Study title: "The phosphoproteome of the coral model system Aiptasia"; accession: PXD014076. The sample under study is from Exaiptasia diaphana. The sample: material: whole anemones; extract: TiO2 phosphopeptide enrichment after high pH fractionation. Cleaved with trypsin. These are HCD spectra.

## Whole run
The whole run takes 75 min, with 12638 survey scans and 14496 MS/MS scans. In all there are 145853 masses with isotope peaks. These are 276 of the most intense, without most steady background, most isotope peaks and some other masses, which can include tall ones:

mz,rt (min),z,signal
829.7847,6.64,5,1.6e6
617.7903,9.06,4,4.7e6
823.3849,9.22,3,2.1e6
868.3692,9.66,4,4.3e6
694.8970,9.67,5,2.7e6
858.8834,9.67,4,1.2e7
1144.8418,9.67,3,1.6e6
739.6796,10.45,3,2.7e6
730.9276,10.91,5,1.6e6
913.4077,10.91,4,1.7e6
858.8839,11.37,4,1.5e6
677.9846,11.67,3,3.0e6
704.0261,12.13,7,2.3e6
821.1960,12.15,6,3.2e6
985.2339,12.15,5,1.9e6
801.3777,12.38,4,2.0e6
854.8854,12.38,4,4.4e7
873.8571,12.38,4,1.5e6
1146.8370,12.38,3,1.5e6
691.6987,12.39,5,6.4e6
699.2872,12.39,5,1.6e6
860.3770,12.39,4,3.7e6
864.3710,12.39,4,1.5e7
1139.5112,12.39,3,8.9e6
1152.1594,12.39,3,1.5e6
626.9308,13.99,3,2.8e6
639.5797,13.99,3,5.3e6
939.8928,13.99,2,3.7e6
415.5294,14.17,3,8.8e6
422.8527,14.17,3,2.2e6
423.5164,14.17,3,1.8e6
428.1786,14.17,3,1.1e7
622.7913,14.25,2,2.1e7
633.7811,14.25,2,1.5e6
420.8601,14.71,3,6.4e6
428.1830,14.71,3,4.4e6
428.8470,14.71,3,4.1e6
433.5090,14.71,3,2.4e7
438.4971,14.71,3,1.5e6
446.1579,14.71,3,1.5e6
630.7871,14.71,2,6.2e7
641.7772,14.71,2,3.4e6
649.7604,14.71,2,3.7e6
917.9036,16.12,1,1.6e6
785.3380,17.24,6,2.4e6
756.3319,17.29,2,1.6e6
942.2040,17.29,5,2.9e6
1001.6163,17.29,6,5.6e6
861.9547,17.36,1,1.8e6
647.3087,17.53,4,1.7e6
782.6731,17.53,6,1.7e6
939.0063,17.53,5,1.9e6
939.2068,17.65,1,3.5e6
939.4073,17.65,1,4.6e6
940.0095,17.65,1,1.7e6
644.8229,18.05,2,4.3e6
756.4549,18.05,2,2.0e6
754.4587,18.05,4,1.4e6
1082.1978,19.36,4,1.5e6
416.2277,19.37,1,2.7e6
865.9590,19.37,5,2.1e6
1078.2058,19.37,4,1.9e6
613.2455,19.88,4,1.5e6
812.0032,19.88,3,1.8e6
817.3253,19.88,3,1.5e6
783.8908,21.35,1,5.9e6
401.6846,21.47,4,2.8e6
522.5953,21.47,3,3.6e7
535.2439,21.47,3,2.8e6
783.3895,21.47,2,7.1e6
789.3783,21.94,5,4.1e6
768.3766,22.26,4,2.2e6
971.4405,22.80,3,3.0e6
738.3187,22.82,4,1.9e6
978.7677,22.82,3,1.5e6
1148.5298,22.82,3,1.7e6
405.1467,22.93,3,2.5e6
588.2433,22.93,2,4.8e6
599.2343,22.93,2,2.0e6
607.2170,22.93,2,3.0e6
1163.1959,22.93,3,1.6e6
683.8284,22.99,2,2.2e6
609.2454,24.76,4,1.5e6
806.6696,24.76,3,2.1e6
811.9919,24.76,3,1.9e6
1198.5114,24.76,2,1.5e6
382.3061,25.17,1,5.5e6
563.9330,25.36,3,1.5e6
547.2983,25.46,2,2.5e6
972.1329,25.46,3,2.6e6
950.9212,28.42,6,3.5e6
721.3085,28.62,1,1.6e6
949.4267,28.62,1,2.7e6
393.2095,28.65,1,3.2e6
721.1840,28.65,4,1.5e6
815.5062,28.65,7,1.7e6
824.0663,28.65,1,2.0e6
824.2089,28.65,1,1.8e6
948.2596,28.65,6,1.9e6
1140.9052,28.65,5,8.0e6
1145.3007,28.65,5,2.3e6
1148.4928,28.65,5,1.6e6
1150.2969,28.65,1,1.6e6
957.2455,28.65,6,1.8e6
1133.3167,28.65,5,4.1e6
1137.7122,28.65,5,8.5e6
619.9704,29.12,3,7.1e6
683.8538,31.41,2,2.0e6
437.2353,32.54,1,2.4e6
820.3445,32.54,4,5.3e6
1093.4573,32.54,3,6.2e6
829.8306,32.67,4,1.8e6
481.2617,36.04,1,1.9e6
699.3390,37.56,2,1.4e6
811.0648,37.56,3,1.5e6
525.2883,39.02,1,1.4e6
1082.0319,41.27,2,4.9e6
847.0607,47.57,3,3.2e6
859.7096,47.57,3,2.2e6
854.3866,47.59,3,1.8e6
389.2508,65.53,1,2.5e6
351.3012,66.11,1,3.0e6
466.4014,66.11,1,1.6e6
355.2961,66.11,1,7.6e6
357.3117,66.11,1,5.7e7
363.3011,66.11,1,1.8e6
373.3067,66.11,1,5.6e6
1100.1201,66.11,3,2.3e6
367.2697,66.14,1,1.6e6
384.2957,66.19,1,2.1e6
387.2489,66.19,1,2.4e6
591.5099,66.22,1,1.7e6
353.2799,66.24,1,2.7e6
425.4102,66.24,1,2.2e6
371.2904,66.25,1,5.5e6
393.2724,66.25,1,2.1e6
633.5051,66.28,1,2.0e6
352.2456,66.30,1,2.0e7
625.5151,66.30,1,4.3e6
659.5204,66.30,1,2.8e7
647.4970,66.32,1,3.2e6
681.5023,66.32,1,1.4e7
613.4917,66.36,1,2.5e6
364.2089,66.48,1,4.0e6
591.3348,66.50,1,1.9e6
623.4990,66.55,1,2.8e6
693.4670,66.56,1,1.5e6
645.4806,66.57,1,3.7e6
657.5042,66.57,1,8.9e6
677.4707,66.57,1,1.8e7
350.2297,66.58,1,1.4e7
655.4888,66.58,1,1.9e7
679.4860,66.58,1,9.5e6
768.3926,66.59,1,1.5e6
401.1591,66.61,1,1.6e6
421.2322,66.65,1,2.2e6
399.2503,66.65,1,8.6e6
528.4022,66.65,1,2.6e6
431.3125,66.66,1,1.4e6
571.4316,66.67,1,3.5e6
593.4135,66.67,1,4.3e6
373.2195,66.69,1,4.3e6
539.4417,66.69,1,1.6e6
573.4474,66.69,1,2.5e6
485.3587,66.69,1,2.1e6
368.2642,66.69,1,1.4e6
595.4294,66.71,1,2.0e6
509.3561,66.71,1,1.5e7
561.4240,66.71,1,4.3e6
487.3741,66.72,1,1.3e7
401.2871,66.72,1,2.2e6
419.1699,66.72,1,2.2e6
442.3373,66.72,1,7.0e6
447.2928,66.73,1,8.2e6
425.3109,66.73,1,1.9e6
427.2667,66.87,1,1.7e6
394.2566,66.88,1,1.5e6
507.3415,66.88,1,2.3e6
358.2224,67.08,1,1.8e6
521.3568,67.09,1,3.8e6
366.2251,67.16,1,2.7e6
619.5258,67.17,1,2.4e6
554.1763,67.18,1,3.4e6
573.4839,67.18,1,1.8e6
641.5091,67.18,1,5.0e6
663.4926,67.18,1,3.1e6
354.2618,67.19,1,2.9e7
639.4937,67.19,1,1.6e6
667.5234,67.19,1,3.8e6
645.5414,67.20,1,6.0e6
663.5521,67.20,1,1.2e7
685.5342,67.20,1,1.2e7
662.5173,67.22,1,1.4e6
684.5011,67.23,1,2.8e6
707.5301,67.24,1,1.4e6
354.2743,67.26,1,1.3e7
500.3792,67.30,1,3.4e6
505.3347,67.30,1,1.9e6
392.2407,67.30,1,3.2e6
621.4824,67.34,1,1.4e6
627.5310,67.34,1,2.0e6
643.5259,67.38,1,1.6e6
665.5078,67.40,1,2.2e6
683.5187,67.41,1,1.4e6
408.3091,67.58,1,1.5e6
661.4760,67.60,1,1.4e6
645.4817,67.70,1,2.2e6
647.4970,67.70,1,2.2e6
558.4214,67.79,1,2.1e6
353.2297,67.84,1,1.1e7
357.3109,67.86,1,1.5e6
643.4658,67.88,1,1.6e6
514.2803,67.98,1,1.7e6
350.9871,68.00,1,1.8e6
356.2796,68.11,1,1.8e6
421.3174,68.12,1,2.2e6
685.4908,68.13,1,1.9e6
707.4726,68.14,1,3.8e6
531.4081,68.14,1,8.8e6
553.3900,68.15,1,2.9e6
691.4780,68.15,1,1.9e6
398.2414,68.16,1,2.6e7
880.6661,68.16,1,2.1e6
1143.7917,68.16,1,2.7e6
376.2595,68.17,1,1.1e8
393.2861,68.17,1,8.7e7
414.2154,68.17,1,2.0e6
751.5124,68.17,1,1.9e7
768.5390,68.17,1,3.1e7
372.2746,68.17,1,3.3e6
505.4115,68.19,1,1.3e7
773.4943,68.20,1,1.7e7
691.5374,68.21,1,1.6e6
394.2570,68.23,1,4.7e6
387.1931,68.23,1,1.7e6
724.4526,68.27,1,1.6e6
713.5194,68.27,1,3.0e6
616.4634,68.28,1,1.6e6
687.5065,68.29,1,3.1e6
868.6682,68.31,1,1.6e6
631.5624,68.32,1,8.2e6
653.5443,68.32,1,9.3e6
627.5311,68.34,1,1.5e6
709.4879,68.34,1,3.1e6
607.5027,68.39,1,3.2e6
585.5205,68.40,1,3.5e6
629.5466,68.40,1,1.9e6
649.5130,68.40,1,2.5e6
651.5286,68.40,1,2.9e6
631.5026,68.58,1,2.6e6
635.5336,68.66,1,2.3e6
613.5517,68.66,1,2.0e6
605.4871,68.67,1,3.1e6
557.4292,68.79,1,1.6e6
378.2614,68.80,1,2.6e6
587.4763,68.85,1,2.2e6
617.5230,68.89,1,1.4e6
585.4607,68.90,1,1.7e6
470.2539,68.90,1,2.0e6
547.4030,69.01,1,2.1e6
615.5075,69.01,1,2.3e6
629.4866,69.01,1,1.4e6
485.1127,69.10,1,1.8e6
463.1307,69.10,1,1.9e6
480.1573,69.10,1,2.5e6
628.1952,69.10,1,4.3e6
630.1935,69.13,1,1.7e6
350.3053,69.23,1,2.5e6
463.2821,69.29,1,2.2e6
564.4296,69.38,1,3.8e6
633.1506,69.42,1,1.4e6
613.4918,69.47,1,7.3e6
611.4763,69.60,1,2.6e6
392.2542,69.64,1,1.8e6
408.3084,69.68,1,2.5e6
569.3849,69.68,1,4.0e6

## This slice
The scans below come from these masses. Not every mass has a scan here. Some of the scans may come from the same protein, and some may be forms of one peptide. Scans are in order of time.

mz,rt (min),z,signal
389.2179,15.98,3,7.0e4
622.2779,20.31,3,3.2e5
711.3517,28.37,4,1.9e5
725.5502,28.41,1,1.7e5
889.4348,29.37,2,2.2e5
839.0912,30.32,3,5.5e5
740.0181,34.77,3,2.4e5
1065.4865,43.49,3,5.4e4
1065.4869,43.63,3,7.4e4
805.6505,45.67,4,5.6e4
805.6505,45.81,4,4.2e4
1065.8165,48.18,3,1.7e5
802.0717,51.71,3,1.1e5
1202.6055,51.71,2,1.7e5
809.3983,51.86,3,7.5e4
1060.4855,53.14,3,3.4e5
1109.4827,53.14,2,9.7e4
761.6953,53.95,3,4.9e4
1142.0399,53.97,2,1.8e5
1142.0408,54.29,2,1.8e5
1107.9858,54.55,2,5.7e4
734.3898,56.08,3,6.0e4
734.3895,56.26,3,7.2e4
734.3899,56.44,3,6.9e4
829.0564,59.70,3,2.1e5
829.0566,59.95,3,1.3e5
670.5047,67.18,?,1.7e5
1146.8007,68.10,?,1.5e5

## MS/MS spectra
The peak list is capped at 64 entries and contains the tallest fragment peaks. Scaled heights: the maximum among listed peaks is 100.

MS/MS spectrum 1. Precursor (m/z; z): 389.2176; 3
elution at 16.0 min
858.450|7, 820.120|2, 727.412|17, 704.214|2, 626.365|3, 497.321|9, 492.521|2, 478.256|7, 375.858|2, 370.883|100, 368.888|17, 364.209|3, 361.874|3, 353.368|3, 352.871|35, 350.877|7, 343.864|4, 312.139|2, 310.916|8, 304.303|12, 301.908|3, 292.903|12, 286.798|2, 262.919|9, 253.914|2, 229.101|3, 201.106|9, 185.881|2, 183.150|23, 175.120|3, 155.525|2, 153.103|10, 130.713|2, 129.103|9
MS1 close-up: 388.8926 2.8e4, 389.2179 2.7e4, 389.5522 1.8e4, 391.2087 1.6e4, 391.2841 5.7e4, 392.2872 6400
Labelled peaks:
175.120	y1
497.321	y4
626.365	y5
727.412	y6
364.209	y6++
858.450	y7
478.256	y8++
183.150	a2
Likeliest peptide: PIPMTEKPPR
Certainty: 0.99
Other possibilities: none found

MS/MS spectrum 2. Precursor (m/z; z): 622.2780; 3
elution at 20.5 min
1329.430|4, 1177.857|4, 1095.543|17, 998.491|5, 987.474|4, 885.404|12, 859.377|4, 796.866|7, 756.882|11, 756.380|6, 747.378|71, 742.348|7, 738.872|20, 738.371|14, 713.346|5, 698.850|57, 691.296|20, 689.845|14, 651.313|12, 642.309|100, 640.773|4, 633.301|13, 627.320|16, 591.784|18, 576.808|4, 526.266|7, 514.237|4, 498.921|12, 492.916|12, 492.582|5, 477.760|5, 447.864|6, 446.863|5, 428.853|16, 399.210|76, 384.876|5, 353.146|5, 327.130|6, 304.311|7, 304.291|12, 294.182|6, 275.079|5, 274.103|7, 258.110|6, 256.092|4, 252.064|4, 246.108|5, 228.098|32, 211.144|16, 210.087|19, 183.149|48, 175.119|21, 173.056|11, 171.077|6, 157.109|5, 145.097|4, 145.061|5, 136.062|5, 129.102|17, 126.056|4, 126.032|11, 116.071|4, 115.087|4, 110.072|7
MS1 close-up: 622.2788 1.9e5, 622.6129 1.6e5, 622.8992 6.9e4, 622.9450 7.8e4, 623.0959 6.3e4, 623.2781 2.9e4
Labelled peaks:
175.119	y1
399.210	y3
514.237	y4
627.320	y5
742.348	y6
640.773	y11++
691.296	y12++
173.056	b2
274.103	b3
642.309	b7
157.109	y1-H2O
591.784	y11-H3PO4++
698.850	y13-H3PO4++
747.378	y14-H3PO4++
256.092	b3-H2O
353.146	b4-H2O
796.866	b16-H3PO4++
145.061	a2
246.108	a3
183.149	internal PL-CO
211.144	internal PL
110.072	Imm-H
Likeliest peptide: DGTPLTGSRAS(+79.97)DLDHSR
Certainty: 0.45
Other possibilities: DGTPLTGS(+79.97)RASDLDHSR, probability 0.40; DGTPLT(+79.97)GSRASDLDHSR, probability 0.15
The peaks do not settle the modification site.

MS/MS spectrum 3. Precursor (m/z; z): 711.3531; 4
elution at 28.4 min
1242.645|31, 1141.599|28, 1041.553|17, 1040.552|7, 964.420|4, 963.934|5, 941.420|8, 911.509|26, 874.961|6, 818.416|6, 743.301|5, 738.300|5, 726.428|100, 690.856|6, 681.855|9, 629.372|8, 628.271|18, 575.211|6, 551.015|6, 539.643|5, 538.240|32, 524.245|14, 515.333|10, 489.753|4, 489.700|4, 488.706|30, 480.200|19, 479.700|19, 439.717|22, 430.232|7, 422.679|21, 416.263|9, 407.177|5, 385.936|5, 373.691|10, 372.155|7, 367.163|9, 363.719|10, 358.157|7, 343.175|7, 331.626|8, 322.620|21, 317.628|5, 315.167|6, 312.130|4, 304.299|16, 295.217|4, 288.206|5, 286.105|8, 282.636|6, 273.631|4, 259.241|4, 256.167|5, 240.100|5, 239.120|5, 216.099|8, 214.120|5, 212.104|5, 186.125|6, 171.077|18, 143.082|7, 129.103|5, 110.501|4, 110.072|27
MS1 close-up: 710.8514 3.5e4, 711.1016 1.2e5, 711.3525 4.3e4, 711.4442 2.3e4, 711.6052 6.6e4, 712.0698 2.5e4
Labelled peaks:
288.206	y2
416.263	y3
515.333	y4
629.372	y5
726.428	y6
363.719	y6++
911.509	y8
1040.552	y9
1141.599	y10
1242.645	y11
575.211	b5
331.626	b6++
488.706	b9++
538.240	b10++
818.416	y15-NH3++
874.961	y16-NH3++
239.120	b5-H3PO4++
282.636	b6-H3PO4++
322.620	b6-H2O++
743.301	b7-H2O
372.155	b7-H2O++
422.679	b8-H2O++
439.717	b9-H3PO4++
479.700	b9-H2O++
186.125	internal NV-CO
212.104	internal PN
214.120	internal NV
216.099	internal TN
312.130	internal SSH
315.167	internal VTN
110.072	Imm-H
480.200	b9-H2O++ M+1
1041.553	y9 M+1
Likeliest peptide: RGS(+79.97)GHSVTNVLVSSHTTEGQPNVQIR isolated at M+2
Certainty: 0.95
Other possibilities: none found

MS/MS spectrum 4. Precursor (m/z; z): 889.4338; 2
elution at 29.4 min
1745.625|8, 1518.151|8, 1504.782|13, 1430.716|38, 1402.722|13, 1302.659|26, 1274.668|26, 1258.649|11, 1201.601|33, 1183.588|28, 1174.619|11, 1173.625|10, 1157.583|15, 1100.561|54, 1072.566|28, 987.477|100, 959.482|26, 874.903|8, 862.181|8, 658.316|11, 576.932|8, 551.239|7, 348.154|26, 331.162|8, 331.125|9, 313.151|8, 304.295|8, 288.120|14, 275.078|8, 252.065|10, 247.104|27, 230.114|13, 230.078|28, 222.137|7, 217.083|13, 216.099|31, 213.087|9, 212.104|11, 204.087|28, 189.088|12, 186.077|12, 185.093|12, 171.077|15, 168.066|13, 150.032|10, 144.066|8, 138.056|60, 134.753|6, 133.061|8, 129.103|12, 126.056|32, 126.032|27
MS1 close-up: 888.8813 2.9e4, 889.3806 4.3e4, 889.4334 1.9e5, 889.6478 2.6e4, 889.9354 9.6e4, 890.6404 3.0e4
Labelled peaks:
133.061	y1
247.104	y2
348.154	y3
217.083	b2
288.120	b3
658.316	b6
987.477	b9
1100.561	b10
1201.601	b11
1302.659	b12
1430.716	b13
230.078	y2-NH3
331.125	y3-NH3
1258.649	y11-H2O
1183.588	b11-H2O
189.088	a2
959.482	a9
1072.566	a10
1274.668	a12
1402.722	a13
212.104	internal TQ-H2O
216.099	internal TN
230.114	internal TQ
313.151	internal TTQ-H2O
331.162	internal TTQ
Likeliest peptide: SEAVDRVTELTTQTNN
Certainty: 0.99
Other possibilities: none found

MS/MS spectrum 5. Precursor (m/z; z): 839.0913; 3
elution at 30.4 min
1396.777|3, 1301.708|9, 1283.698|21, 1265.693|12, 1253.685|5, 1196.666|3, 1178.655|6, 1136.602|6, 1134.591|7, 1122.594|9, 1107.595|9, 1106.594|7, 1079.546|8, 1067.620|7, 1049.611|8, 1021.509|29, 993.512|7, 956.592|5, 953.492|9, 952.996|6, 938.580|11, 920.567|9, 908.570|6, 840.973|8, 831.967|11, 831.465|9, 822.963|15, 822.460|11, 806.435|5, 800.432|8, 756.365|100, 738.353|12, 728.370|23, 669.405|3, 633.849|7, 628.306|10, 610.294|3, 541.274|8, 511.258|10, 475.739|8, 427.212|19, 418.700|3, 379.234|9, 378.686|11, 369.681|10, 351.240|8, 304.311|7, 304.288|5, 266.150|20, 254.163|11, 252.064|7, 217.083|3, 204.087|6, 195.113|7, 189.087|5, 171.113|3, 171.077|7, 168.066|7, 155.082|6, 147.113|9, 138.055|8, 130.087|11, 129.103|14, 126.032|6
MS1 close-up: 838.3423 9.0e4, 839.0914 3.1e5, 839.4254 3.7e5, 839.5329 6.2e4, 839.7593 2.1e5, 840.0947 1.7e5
Labelled peaks:
147.113	y1
254.163	b2
541.274	b5
628.306	b6
756.365	b7
378.686	b7++
427.212	b8++
475.739	b9++
1021.509	b10
511.258	b10++
1134.591	b11
952.996	b18++
129.103	y1-H2O
130.087	y1-NH3
669.405	y6-H3PO4
938.580	y9-H3PO4
1067.620	y10-H3PO4
1196.666	y11-H3PO4
1283.698	y12-H3PO4
1396.777	y13-H3PO4
831.465	y16-H3PO4++
610.294	b6-H2O
738.353	b7-H2O
369.681	b7-H2O++
418.700	b8-NH3++
1079.546	b21-H3PO4++
728.370	a7
993.512	a10
1106.594	a11
806.435	prec-H3PO4+++
171.113	internal GL
189.087	internal ES-CO
195.113	internal PP
217.083	internal ES
266.150	internal PPA
379.234	internal PPAI
831.967	y16-H3PO4++ M+1
953.492	b18++ M+1
1107.595	a11 M+1
Likeliest peptide: RPTGESQPPAISEEGLVRPS(+79.97)SIK
Certainty: 0.50
Other possibilities: RPTGESQPPAISEEGLVRPSS(+79.97)IK, probability 0.45
The peaks do not settle the modification site.

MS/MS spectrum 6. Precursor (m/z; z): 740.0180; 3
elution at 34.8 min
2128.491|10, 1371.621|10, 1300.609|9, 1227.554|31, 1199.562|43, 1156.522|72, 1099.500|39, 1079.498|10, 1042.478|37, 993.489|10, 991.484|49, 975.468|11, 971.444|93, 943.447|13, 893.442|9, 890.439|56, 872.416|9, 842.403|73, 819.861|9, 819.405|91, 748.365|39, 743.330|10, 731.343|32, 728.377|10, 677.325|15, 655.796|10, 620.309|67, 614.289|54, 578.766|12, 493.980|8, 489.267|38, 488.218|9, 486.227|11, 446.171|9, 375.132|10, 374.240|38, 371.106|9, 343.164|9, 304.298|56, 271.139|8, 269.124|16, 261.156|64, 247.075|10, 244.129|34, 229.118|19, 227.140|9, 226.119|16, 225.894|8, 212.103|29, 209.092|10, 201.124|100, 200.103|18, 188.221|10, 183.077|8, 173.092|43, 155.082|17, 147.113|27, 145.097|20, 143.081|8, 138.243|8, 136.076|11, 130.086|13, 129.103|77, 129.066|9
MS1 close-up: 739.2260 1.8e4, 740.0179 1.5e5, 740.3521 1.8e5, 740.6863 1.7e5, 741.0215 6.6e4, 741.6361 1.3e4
Labelled peaks:
147.113	y1
261.156	y2
374.240	y3
489.267	y4
620.309	y5
748.365	y6
819.405	y7
890.439	y8
991.484	y9
229.118	b2
343.164	b3
614.289	b5
842.403	b7
971.444	b8
486.227	b8++
1042.478	b9
1099.500	b10
1156.522	b11
578.766	b11++
1227.554	b12
129.103	y1-H2O
130.086	y1-NH3
244.129	y2-NH3
731.343	y6-NH3
655.796	b13-H2O++
201.124	a2
943.447	a8
1199.562	a12
129.066	internal AG
143.081	internal AA
145.097	internal AT-CO
155.082	internal AT-H2O
173.092	internal AT
200.103	internal AQ
247.075	internal MD
271.139	internal AAQ
375.132	internal QMD
446.171	internal AQMD
488.218	internal QMDL
Likeliest peptide: DLNDRLDEAGGATAAQMDLNK
Certainty: 0.99
Other possibilities: none found

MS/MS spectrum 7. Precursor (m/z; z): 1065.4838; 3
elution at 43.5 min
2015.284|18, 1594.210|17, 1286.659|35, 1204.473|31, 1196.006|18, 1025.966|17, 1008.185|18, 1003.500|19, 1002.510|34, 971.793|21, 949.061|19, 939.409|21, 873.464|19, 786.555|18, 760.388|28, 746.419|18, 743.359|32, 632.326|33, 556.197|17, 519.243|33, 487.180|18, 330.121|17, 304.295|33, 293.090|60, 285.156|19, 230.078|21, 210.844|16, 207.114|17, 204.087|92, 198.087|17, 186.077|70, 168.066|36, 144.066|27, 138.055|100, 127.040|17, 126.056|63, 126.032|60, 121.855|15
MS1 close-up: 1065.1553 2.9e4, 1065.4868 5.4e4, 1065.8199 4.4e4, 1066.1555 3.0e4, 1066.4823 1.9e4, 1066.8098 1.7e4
Labelled peaks:
519.243	y4
632.326	y5
760.388	y6
873.464	y7
1002.510	y8
1286.659	y11
230.078	b2
487.180	b4
1204.473	b10
743.359	y6-NH3
285.156	internal NLG
Likeliest peptide: DNEQMKDDLDNM(+15.99)QSNLGNIEIQLDQEK isolated at M+1
Certainty: 0.80
Other possibilities: none found

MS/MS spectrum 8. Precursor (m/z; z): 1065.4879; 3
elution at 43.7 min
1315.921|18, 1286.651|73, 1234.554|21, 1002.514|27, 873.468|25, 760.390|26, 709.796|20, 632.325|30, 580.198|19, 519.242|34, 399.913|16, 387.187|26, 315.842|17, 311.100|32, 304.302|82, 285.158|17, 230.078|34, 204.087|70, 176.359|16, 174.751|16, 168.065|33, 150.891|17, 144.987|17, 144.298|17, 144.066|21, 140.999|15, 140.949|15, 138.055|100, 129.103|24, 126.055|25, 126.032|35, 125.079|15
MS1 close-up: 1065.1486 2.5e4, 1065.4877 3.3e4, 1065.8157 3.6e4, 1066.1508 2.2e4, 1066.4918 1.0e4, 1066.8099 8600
Labelled peaks:
519.242	y4
632.325	y5
760.390	y6
873.468	y7
1002.514	y8
1286.651	y11
230.078	b2
129.103	y1-H2O
387.187	y3-NH3
285.158	internal NLG
Likeliest peptide: DNEQMKDDLDNM(+15.99)QSNLGNIEIQLDQEK isolated at M+1
Certainty: 0.45
Other possibilities: DNEQM(+15.99)KDDLDNMQSNLGNIEIQLDQEK isolated at M+1, probability 0.40
The peaks do not settle the modification site.

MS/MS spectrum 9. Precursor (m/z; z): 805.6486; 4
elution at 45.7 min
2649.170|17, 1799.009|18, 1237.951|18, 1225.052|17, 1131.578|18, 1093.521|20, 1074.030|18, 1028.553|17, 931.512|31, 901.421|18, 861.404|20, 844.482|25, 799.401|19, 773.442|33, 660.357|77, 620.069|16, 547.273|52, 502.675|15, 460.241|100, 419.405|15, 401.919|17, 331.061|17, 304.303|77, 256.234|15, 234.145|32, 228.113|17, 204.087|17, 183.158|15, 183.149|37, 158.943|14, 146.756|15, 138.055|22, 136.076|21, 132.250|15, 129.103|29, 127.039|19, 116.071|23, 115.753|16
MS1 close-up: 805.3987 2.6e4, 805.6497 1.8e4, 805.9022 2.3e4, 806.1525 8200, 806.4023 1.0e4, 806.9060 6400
Labelled peaks:
234.145	y2
460.241	y4
547.273	y5
660.357	y6
773.442	y7
844.482	y8
931.512	y9
901.421	b8
129.103	y1-H2O
Likeliest peptide: STDEKKPDS(+79.97)PVDKVIDDPLGASALLSPESK isolated at M+1
Certainty: 0.85
Other possibilities: none found

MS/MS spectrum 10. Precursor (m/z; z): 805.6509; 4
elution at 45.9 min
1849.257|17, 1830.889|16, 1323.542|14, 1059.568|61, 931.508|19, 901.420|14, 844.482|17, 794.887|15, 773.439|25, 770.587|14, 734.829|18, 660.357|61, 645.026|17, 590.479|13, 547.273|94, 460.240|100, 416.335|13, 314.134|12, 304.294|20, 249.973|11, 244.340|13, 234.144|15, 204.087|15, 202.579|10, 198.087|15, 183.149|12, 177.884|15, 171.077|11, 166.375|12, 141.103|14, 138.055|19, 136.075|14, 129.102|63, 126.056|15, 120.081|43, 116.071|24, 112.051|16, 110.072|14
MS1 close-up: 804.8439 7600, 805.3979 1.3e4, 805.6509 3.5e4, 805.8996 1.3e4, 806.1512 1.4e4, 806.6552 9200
Labelled peaks:
234.144	y2
460.240	y4
547.273	y5
660.357	y6
773.439	y7
844.482	y8
931.508	y9
1059.568	y11
901.420	b8
129.102	y1-H2O
171.077	b2-H2O
314.134	internal SPE
Likeliest peptide: STDEKKPDS(+79.97)PVDKVIDDPLGASALLSPESK isolated at M+1
Certainty: 0.80
Other possibilities: S(+79.97)TDEKKPDSPVDKVIDDPLGASALLSPESK isolated at M+1, probability 0.05
The peaks do not settle the modification site.

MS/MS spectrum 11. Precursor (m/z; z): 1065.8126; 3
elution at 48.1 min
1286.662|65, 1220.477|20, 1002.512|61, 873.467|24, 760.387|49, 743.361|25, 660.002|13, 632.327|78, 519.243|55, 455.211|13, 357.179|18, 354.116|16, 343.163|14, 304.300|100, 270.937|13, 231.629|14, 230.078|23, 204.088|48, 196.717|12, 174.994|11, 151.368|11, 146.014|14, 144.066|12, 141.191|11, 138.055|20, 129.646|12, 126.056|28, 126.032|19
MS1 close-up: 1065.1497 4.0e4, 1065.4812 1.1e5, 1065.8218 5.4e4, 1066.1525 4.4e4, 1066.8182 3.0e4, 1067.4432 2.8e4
Labelled peaks:
519.243	y4
632.327	y5
760.387	y6
873.467	y7
1002.512	y8
1286.662	y11
230.078	b2
1220.477	b10
743.361	y6-NH3
343.163	internal LDN
357.179	internal NIE
Likeliest peptide: DNEQM(+15.99)KDDLDNMQSNLGNIEIQLDQEK isolated at M+2
Certainty: 0.35
Other possibilities: DNEQM(+15.99)KDDLDNMQSN(+0.98)LGNIEIQLDQEK isolated at M+1, probability 0.25; DNEQM(+15.99)KDDLDN(+0.98)MQSNLGNIEIQLDQEK isolated at M+1, probability 0.20; DNEQM(+15.99)KDDLDNMQ(+0.98)SNLGNIEIQLDQEK isolated at M+1, probability 0.10
The extra dalton could be deamidation or an isotope peak.

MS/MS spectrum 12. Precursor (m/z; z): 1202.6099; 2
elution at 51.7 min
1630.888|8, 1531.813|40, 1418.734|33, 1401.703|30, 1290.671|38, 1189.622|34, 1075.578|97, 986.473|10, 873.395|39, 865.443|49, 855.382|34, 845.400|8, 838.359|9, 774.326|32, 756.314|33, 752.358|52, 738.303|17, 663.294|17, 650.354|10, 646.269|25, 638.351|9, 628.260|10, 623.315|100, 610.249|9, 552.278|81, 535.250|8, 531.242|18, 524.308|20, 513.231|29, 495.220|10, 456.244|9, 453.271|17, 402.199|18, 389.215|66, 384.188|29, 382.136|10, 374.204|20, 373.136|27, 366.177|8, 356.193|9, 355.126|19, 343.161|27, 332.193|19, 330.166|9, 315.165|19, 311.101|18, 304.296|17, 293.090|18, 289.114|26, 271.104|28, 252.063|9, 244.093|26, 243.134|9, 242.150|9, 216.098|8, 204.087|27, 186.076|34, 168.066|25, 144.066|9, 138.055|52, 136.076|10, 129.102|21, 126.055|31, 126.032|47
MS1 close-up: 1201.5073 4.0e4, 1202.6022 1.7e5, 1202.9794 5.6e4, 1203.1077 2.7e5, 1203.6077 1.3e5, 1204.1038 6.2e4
Labelled peaks:
332.193	y3
389.215	y4
552.278	y5
623.315	y6
752.358	y7
865.443	y8
1075.578	y10
1189.622	y11
1290.671	y12
1418.734	y13
1531.813	y14
1630.888	y15
289.114	b4
402.199	b5
531.242	b6
646.269	b7
774.326	b8
873.395	b9
986.473	b10
129.102	y1-H2O
315.165	y3-NH3
535.250	y5-NH3
1401.703	y13-NH3
271.104	b4-H2O
384.188	b5-H2O
513.231	b6-H2O
628.260	b7-H2O
756.314	b8-H2O
855.382	b9-H2O
374.204	a5
845.400	a9
216.098	internal TN
242.150	internal IQ
243.134	internal LE
244.093	internal DQ
330.166	internal SLE
343.161	internal DQV
355.126	internal EDQ-H2O
373.136	internal EDQ
453.271	internal PILE
456.244	internal DQVI
524.308	internal PILEA
136.076	Imm-Y
Likeliest peptide: SGGSLEDQVIQTNPILEAYGNAK
Certainty: 0.99
Other possibilities: none found

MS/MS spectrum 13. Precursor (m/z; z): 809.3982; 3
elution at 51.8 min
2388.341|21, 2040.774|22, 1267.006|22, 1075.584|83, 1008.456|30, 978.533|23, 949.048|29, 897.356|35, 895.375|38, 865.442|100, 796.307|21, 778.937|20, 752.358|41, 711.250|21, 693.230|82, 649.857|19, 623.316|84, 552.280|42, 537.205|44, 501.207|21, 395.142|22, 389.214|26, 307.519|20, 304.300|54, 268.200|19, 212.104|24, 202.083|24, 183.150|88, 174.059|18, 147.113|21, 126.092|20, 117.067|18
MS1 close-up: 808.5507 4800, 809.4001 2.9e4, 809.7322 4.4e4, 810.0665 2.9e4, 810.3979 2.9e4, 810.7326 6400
Compared with scan 12, the neutral mass is about 21.97 Da heavier. Recurring here: that scan's y4, y5, y6, y7, y8 and y10. Moved by the same mass: scan 12's b8 to 796.307, b9 to 895.375, b10 to 1008.456.
Labelled peaks:
147.113	y1
389.214	y4
552.280	y5
623.316	y6
752.358	y7
865.442	y8
978.533	y9
1075.584	y10
202.083	b3
796.307	b8
895.375	b9
1008.456	b10
117.067	a2
212.104	internal NP
Likeliest peptide: SGGSLEDQVIQTNPILEAYGNAK and a sodium ion in place of a proton (+21.982 Da), position not fixed by the fragments
Certainty: 0.90
Other possibilities: none found

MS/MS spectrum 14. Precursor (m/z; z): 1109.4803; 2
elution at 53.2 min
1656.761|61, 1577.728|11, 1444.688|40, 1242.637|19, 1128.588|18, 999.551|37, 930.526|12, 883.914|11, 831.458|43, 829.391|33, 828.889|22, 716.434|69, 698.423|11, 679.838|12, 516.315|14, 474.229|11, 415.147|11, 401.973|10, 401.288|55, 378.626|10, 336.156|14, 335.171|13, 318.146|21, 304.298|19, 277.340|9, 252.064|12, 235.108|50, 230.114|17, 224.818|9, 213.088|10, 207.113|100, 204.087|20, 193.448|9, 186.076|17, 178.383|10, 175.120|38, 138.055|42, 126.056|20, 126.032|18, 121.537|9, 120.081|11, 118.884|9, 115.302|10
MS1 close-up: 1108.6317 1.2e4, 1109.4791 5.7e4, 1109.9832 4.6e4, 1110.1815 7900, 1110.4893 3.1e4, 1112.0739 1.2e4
Labelled peaks:
175.120	y1
401.288	y3
516.315	y4
716.434	y6
831.458	y7
930.526	y8
235.108	b2
336.156	b3
698.423	y6-H2O
999.551	y9-H3PO4
1128.588	y10-H3PO4
1242.637	y11-H3PO4
1444.688	y13-H3PO4
1656.761	y15-H3PO4
828.889	y15-H3PO4++
318.146	b3-H2O
207.113	a2
213.088	internal PD
230.114	internal TQ
415.147	internal PDSD
120.081	Imm-F
829.391	y15-H3PO4++ M+1
Likeliest peptide: SFTQPDSDNES(+79.97)VDSLDILR
Certainty: 0.99
Other possibilities: none found

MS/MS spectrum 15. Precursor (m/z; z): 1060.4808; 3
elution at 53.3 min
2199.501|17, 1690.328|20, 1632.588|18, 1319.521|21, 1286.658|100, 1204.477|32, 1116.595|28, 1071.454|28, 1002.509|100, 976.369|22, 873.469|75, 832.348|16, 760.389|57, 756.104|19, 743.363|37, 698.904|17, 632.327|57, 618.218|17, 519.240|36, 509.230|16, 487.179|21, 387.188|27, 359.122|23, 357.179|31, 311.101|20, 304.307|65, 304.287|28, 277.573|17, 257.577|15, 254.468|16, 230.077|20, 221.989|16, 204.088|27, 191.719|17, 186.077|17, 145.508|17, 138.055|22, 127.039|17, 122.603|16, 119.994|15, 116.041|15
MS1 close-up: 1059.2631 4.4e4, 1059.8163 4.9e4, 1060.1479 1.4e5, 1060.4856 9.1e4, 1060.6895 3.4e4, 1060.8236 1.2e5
Labelled peaks:
519.240	y4
632.327	y5
760.389	y6
873.469	y7
1002.509	y8
1286.658	y11
230.077	b2
359.122	b3
487.179	b4
618.218	b5
976.369	b8
1204.477	b10
1319.521	b11
387.188	y3-NH3
743.363	y6-NH3
1071.454	b9-H2O
357.179	internal NIE
Likeliest peptide: DNEQMKDDLDN(+0.98)MQSNLGNIEIQLDQEK isolated at M+1
Certainty: 0.70
Other possibilities: DNEQMKDDLDNMQSNLGNIEIQLDQEK isolated at M+2, probability 0.10; DNEQMKDDLDNMQSN(+0.98)LGNIEIQLDQEK isolated at M+1, probability 0.05
The extra dalton could be deamidation or an isotope peak.

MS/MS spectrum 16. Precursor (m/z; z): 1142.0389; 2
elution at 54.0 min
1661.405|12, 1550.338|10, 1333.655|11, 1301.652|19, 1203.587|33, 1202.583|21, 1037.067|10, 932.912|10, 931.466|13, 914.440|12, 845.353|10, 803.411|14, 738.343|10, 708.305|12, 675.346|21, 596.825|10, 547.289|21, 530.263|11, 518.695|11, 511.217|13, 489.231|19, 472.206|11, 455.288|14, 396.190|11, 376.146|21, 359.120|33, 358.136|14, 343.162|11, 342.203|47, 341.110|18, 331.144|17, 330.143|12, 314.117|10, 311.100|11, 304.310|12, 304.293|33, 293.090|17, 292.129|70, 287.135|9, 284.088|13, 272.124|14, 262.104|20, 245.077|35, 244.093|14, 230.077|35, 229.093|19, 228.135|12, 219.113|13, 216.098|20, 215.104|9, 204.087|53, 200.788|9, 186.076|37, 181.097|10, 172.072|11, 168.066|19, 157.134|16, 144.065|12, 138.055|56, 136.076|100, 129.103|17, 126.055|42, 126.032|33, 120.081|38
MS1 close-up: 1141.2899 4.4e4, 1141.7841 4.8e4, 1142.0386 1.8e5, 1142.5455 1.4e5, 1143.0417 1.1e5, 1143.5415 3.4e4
Labelled peaks:
262.104	y2
376.146	y4
489.231	y5
219.113	b2
547.289	b5
675.346	b6
803.411	b7
931.466	b8
1202.583	b11
1301.652	b12
244.093	y2-H2O
245.077	y2-NH3
358.136	y4-H2O
359.120	y4-NH3
472.206	y5-NH3
530.263	b5-NH3
914.440	b8-NH3
228.135	internal IGG
229.093	internal GGN
272.124	internal GVD
287.135	internal ASQ
331.144	internal QMA
120.081	Imm-F
136.076	Imm-Y
Likeliest peptide: FASQLQQQGVDVYQMAIGGNE
Certainty: 0.99
Other possibilities: none found

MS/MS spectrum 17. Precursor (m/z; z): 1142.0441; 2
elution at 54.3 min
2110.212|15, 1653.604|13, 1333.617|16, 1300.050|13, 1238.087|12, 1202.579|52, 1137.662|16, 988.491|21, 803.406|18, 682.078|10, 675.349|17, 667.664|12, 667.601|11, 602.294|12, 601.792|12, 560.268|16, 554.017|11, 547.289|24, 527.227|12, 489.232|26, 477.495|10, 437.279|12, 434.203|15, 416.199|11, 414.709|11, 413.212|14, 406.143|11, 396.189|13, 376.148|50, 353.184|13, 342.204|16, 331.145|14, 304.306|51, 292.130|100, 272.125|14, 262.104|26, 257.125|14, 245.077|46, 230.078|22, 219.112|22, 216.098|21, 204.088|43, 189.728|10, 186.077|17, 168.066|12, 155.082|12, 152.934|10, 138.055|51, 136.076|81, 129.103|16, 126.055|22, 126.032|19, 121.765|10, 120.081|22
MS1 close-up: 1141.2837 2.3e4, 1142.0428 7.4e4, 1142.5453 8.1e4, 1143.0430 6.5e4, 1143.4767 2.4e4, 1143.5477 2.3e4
Same precursor as scan 16 and at about the same time. The peaks in common include that scan's b2, b5, b6, b7, b11, y2, y4 and y5.
Labelled peaks:
262.104	y2
376.148	y4
489.232	y5
560.268	y6
219.112	b2
434.203	b4
547.289	b5
675.349	b6
803.406	b7
988.491	b9
1202.579	b11
245.077	y2-NH3
416.199	b4-H2O
272.125	internal GVD
331.145	internal QMA
413.212	internal QQGV
120.081	Imm-F
136.076	Imm-Y
Likeliest peptide: FASQLQQQGVDVYQMAIGGNE
Certainty: 0.99
Other possibilities: none found

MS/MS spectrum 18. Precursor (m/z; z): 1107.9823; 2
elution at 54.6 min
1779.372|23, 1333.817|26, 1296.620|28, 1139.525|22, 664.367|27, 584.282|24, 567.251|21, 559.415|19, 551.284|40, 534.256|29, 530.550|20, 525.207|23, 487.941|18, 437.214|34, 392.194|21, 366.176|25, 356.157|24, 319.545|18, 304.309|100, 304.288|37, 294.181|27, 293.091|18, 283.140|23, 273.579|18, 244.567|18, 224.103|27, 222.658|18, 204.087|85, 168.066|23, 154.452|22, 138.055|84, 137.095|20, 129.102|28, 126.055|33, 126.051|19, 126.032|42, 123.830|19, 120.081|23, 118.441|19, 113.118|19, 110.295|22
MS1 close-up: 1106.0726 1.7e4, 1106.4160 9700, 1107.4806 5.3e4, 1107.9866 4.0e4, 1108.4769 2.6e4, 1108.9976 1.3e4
Labelled peaks:
294.181	y2
551.284	y4
664.367	y5
1296.620	y10
129.102	y1-H2O
534.256	y4-NH3
356.157	b4-H3PO4
120.081	Imm-F
Likeliest peptide: ATS(+79.97)NVFAM(+15.99)FDQNQIQEFK isolated at M+1
Certainty: 0.60
Other possibilities: AT(+79.97)SNVFAM(+15.99)FDQNQIQEFK isolated at M+1, probability 0.30
The peaks do not settle the modification site.

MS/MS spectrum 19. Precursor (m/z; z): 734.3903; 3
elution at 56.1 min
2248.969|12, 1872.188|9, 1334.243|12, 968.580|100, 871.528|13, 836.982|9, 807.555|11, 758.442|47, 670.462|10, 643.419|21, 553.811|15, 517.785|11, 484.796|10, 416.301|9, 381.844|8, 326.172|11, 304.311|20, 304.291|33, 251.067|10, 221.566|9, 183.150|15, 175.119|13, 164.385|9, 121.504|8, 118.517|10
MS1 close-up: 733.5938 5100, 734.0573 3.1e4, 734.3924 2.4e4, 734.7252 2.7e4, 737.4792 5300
Labelled peaks:
175.119	y1
643.419	y5
758.442	y6
871.528	y7
968.580	y8
484.796	y8++
326.172	internal PLD
Likeliest peptide: T(+79.97)PERPKSWGLPLDLLIER isolated at M+1
Certainty: 0.65
Other possibilities: TPERPKS(+79.97)WGLPLDLLIER isolated at M+1, probability 0.25
The peaks do not settle the modification site.

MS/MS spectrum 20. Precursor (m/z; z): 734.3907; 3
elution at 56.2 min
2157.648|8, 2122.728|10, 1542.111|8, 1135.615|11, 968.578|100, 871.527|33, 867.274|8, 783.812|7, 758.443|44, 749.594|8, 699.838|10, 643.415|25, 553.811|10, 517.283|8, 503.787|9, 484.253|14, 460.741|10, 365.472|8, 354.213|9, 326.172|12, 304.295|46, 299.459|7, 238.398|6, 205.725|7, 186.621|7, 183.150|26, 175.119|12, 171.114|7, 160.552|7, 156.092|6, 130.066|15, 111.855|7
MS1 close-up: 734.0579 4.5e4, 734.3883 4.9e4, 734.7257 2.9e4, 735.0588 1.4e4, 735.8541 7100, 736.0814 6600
Labelled peaks:
175.119	y1
643.415	y5
758.443	y6
871.527	y7
968.578	y8
484.253	b4
171.114	a2
326.172	internal PLD
Likeliest peptide: TPERPKS(+79.97)WGLPLDLLIER isolated at M+1
Certainty: 0.85
Other possibilities: T(+79.97)PERPKSWGLPLDLLIER isolated at M+1, probability 0.05
The peaks do not settle the modification site.

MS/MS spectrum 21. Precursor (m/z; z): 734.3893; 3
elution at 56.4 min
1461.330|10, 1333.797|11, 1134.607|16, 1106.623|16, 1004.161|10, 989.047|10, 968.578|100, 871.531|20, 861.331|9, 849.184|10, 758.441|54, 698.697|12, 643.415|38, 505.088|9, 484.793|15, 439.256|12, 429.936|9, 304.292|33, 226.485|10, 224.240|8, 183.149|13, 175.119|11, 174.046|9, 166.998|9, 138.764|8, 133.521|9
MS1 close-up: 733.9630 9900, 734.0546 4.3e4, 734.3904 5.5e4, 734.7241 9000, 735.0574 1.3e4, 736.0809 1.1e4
Labelled peaks:
175.119	y1
643.415	y5
758.441	y6
871.531	y7
968.578	y8
484.793	y8++
1134.607	b10-H3PO4
439.256	internal LPLD
Likeliest peptide: T(+79.97)PERPKSWGLPLDLLIER isolated at M+1
Certainty: 0.65
Other possibilities: TPERPKS(+79.97)WGLPLDLLIER isolated at M+1, probability 0.25
The peaks do not settle the modification site.

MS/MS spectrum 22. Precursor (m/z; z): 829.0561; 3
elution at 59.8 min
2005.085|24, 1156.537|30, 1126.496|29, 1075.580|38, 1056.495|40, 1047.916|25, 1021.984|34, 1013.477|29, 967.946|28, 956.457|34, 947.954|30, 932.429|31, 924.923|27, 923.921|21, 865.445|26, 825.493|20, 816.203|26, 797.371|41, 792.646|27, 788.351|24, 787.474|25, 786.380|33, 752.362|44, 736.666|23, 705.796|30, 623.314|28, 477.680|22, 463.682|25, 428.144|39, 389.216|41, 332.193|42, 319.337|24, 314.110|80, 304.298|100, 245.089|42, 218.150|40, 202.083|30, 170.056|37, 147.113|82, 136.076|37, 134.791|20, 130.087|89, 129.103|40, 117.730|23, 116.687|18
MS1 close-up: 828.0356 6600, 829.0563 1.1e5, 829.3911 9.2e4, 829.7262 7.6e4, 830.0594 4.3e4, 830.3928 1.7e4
Labelled peaks:
147.113	y1
218.150	y2
332.193	y3
389.216	y4
623.314	y6
752.362	y7
865.445	y8
1075.580	y10
202.083	b3
129.103	y1-H2O
130.087	y1-NH3
136.076	Imm-Y
Likeliest peptide: SGGS(+79.97)LEDQ(+0.98)VIQTNPILEAYGNAK
Certainty: 0.45
Other possibilities: SGGS(+79.97)LEDQVIQ(+0.98)TNPILEAYGNAK, probability 0.20; SGGS(+79.97)LEDQVIQTN(+0.98)PILEAYGNAK, probability 0.15

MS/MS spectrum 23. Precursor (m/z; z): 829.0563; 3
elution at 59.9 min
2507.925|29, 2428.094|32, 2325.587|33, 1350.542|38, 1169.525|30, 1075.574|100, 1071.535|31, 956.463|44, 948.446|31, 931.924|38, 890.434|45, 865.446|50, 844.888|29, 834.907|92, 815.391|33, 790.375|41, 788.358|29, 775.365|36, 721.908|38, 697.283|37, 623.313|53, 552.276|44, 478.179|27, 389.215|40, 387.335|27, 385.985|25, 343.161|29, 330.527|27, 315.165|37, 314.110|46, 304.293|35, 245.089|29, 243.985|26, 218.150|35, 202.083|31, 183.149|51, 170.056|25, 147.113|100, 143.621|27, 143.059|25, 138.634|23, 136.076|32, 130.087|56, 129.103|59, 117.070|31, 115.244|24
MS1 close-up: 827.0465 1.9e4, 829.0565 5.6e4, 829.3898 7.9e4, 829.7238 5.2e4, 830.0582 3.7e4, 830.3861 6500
Labelled peaks:
147.113	y1
218.150	y2
389.215	y4
552.276	y5
623.313	y6
865.446	y8
1075.574	y10
202.083	b3
129.103	y1-H2O
130.087	y1-NH3
315.165	y3-NH3
343.161	internal DQV
136.076	Imm-Y
Likeliest peptide: SGGS(+79.97)LEDQVIQTN(+0.98)PILEAYGNAK
Certainty: 0.25
Other possibilities: SGGS(+79.97)LEDQVIQ(+0.98)TNPILEAYGNAK, probability 0.25; SGGS(+79.97)LEDQ(+0.98)VIQTNPILEAYGNAK, probability 0.15; SGGSLEDQVIQT(+79.97)NPILEAYGNAK isolated at M+1, probability 0.10

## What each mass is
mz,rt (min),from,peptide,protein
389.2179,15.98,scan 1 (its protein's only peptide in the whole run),PIPMTEKPPR,G-protein coupled receptors family 1 profile domain-containing protein (A0A913X7H3) (rests on one peptide)
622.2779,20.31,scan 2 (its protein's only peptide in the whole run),DGTPLTGSRAS(+79.97)DLDHSR (site uncertain),Ankyrin (A0A913WWW2) (rests on one peptide)
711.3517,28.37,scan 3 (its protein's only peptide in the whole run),RGS(+79.97)GHSVTNVLVSSHTTEGQPNVQIR isolated at M+2,Uncharacterized protein (A0A913YMR2) (rests on one peptide)
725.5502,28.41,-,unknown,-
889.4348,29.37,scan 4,SEAVDRVTELTTQTNN,Myosin heavy chain (A0A913XA98)
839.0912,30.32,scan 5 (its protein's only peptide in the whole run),RPTGESQPPAISEEGLVRPS(+79.97)SIK (site uncertain),F-actin-uncapping protein LRRC16A-like (A0A913XXH1) (rests on one peptide)
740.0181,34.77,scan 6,DLNDRLDEAGGATAAQMDLNK,Myosin heavy chain (A0A913XA98)
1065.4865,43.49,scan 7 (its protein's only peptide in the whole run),DNEQMKDDLDNM(+15.99)QSNLGNIEIQLDQEK isolated at M+1 (uncertain),"Uncharacterized protein (A0A913XQA7), if the peptide is right (rests on one peptide)"
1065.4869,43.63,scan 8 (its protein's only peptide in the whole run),DNEQMKDDLDNM(+15.99)QSNLGNIEIQLDQEK isolated at M+1 (site uncertain),Uncharacterized protein (A0A913XQA7) (rests on one peptide)
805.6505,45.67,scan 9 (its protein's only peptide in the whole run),STDEKKPDS(+79.97)PVDKVIDDPLGASALLSPESK isolated at M+1,F-actin-uncapping protein LRRC16A-like (A0A913XXH1) (rests on one peptide)
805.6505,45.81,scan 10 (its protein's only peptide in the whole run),STDEKKPDS(+79.97)PVDKVIDDPLGASALLSPESK isolated at M+1 (site uncertain),F-actin-uncapping protein LRRC16A-like (A0A913XXH1) (rests on one peptide)
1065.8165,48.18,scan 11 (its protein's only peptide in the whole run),DNEQM(+15.99)KDDLDNMQSNLGNIEIQLDQEK isolated at M+2 (uncertain),Uncharacterized protein (A0A913XQA7) (rests on one peptide)
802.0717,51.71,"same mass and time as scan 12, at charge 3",SGGSLEDQVIQTNPILEAYGNAK,Myosin heavy chain (A0A913XA98)
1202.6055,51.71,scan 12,SGGSLEDQVIQTNPILEAYGNAK,Myosin heavy chain (A0A913XA98)
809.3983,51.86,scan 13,SGGSLEDQVIQTNPILEAYGNAK with a sodium ion in place of a proton (+21.982 Da) (unlocalised),Myosin heavy chain (A0A913XA98)
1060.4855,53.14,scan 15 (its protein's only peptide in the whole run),DNEQMKDDLDN(+0.98)MQSNLGNIEIQLDQEK isolated at M+1 (uncertain),Uncharacterized protein (A0A913XQA7) (rests on one peptide)
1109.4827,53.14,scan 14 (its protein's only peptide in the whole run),SFTQPDSDNES(+79.97)VDSLDILR,Spermatogenesis-associated protein 6 N-terminal domain-containing protein (A0A913WVN4) (rests on one peptide)
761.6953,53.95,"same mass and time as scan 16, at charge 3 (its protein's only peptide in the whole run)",FASQLQQQGVDVYQMAIGGNE,Uncharacterized protein (A0A913YGY0) (rests on one peptide)
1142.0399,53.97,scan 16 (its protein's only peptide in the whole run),FASQLQQQGVDVYQMAIGGNE,Uncharacterized protein (A0A913YGY0) (rests on one peptide)
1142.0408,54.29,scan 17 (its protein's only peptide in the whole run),FASQLQQQGVDVYQMAIGGNE,Uncharacterized protein (A0A913YGY0) (rests on one peptide)
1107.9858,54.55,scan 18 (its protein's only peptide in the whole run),ATS(+79.97)NVFAM(+15.99)FDQNQIQEFK isolated at M+1 (site uncertain),EF-hand domain-containing protein (A0A913XCP3) (rests on one peptide)
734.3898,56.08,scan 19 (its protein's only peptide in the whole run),T(+79.97)PERPKSWGLPLDLLIER isolated at M+1 (site uncertain),Uncharacterized protein (A0A913WV93) (rests on one peptide)
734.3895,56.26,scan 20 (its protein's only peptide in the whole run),TPERPKS(+79.97)WGLPLDLLIER isolated at M+1 (site uncertain),Uncharacterized protein (A0A913WV93) (rests on one peptide)
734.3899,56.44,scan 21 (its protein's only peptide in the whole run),T(+79.97)PERPKSWGLPLDLLIER isolated at M+1 (site uncertain),Uncharacterized protein (A0A913WV93) (rests on one peptide)
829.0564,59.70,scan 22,SGGS(+79.97)LEDQ(+0.98)VIQTNPILEAYGNAK (uncertain),Myosin heavy chain (A0A913XA98)
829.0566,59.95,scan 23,SGGS(+79.97)LEDQVIQTN(+0.98)PILEAYGNAK (only a guess),"Myosin heavy chain (A0A913XA98), if the peptide is right"
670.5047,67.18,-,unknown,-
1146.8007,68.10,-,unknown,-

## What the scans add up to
- Scans 4, 6, 12, 13 and 22: 3 peptides of Myosin heavy chain (A0A913XA98). These scans cover residues 204-226, 1131-1151 and 1693-1708 of its 1944 residues. Scan 23 may belong here too.
- Scans 5, 9 and 10: 2 peptides of F-actin-uncapping protein LRRC16A-like (A0A913XXH1). These scans cover residues 1328-1350 and 1609-1638 of its 1652 residues.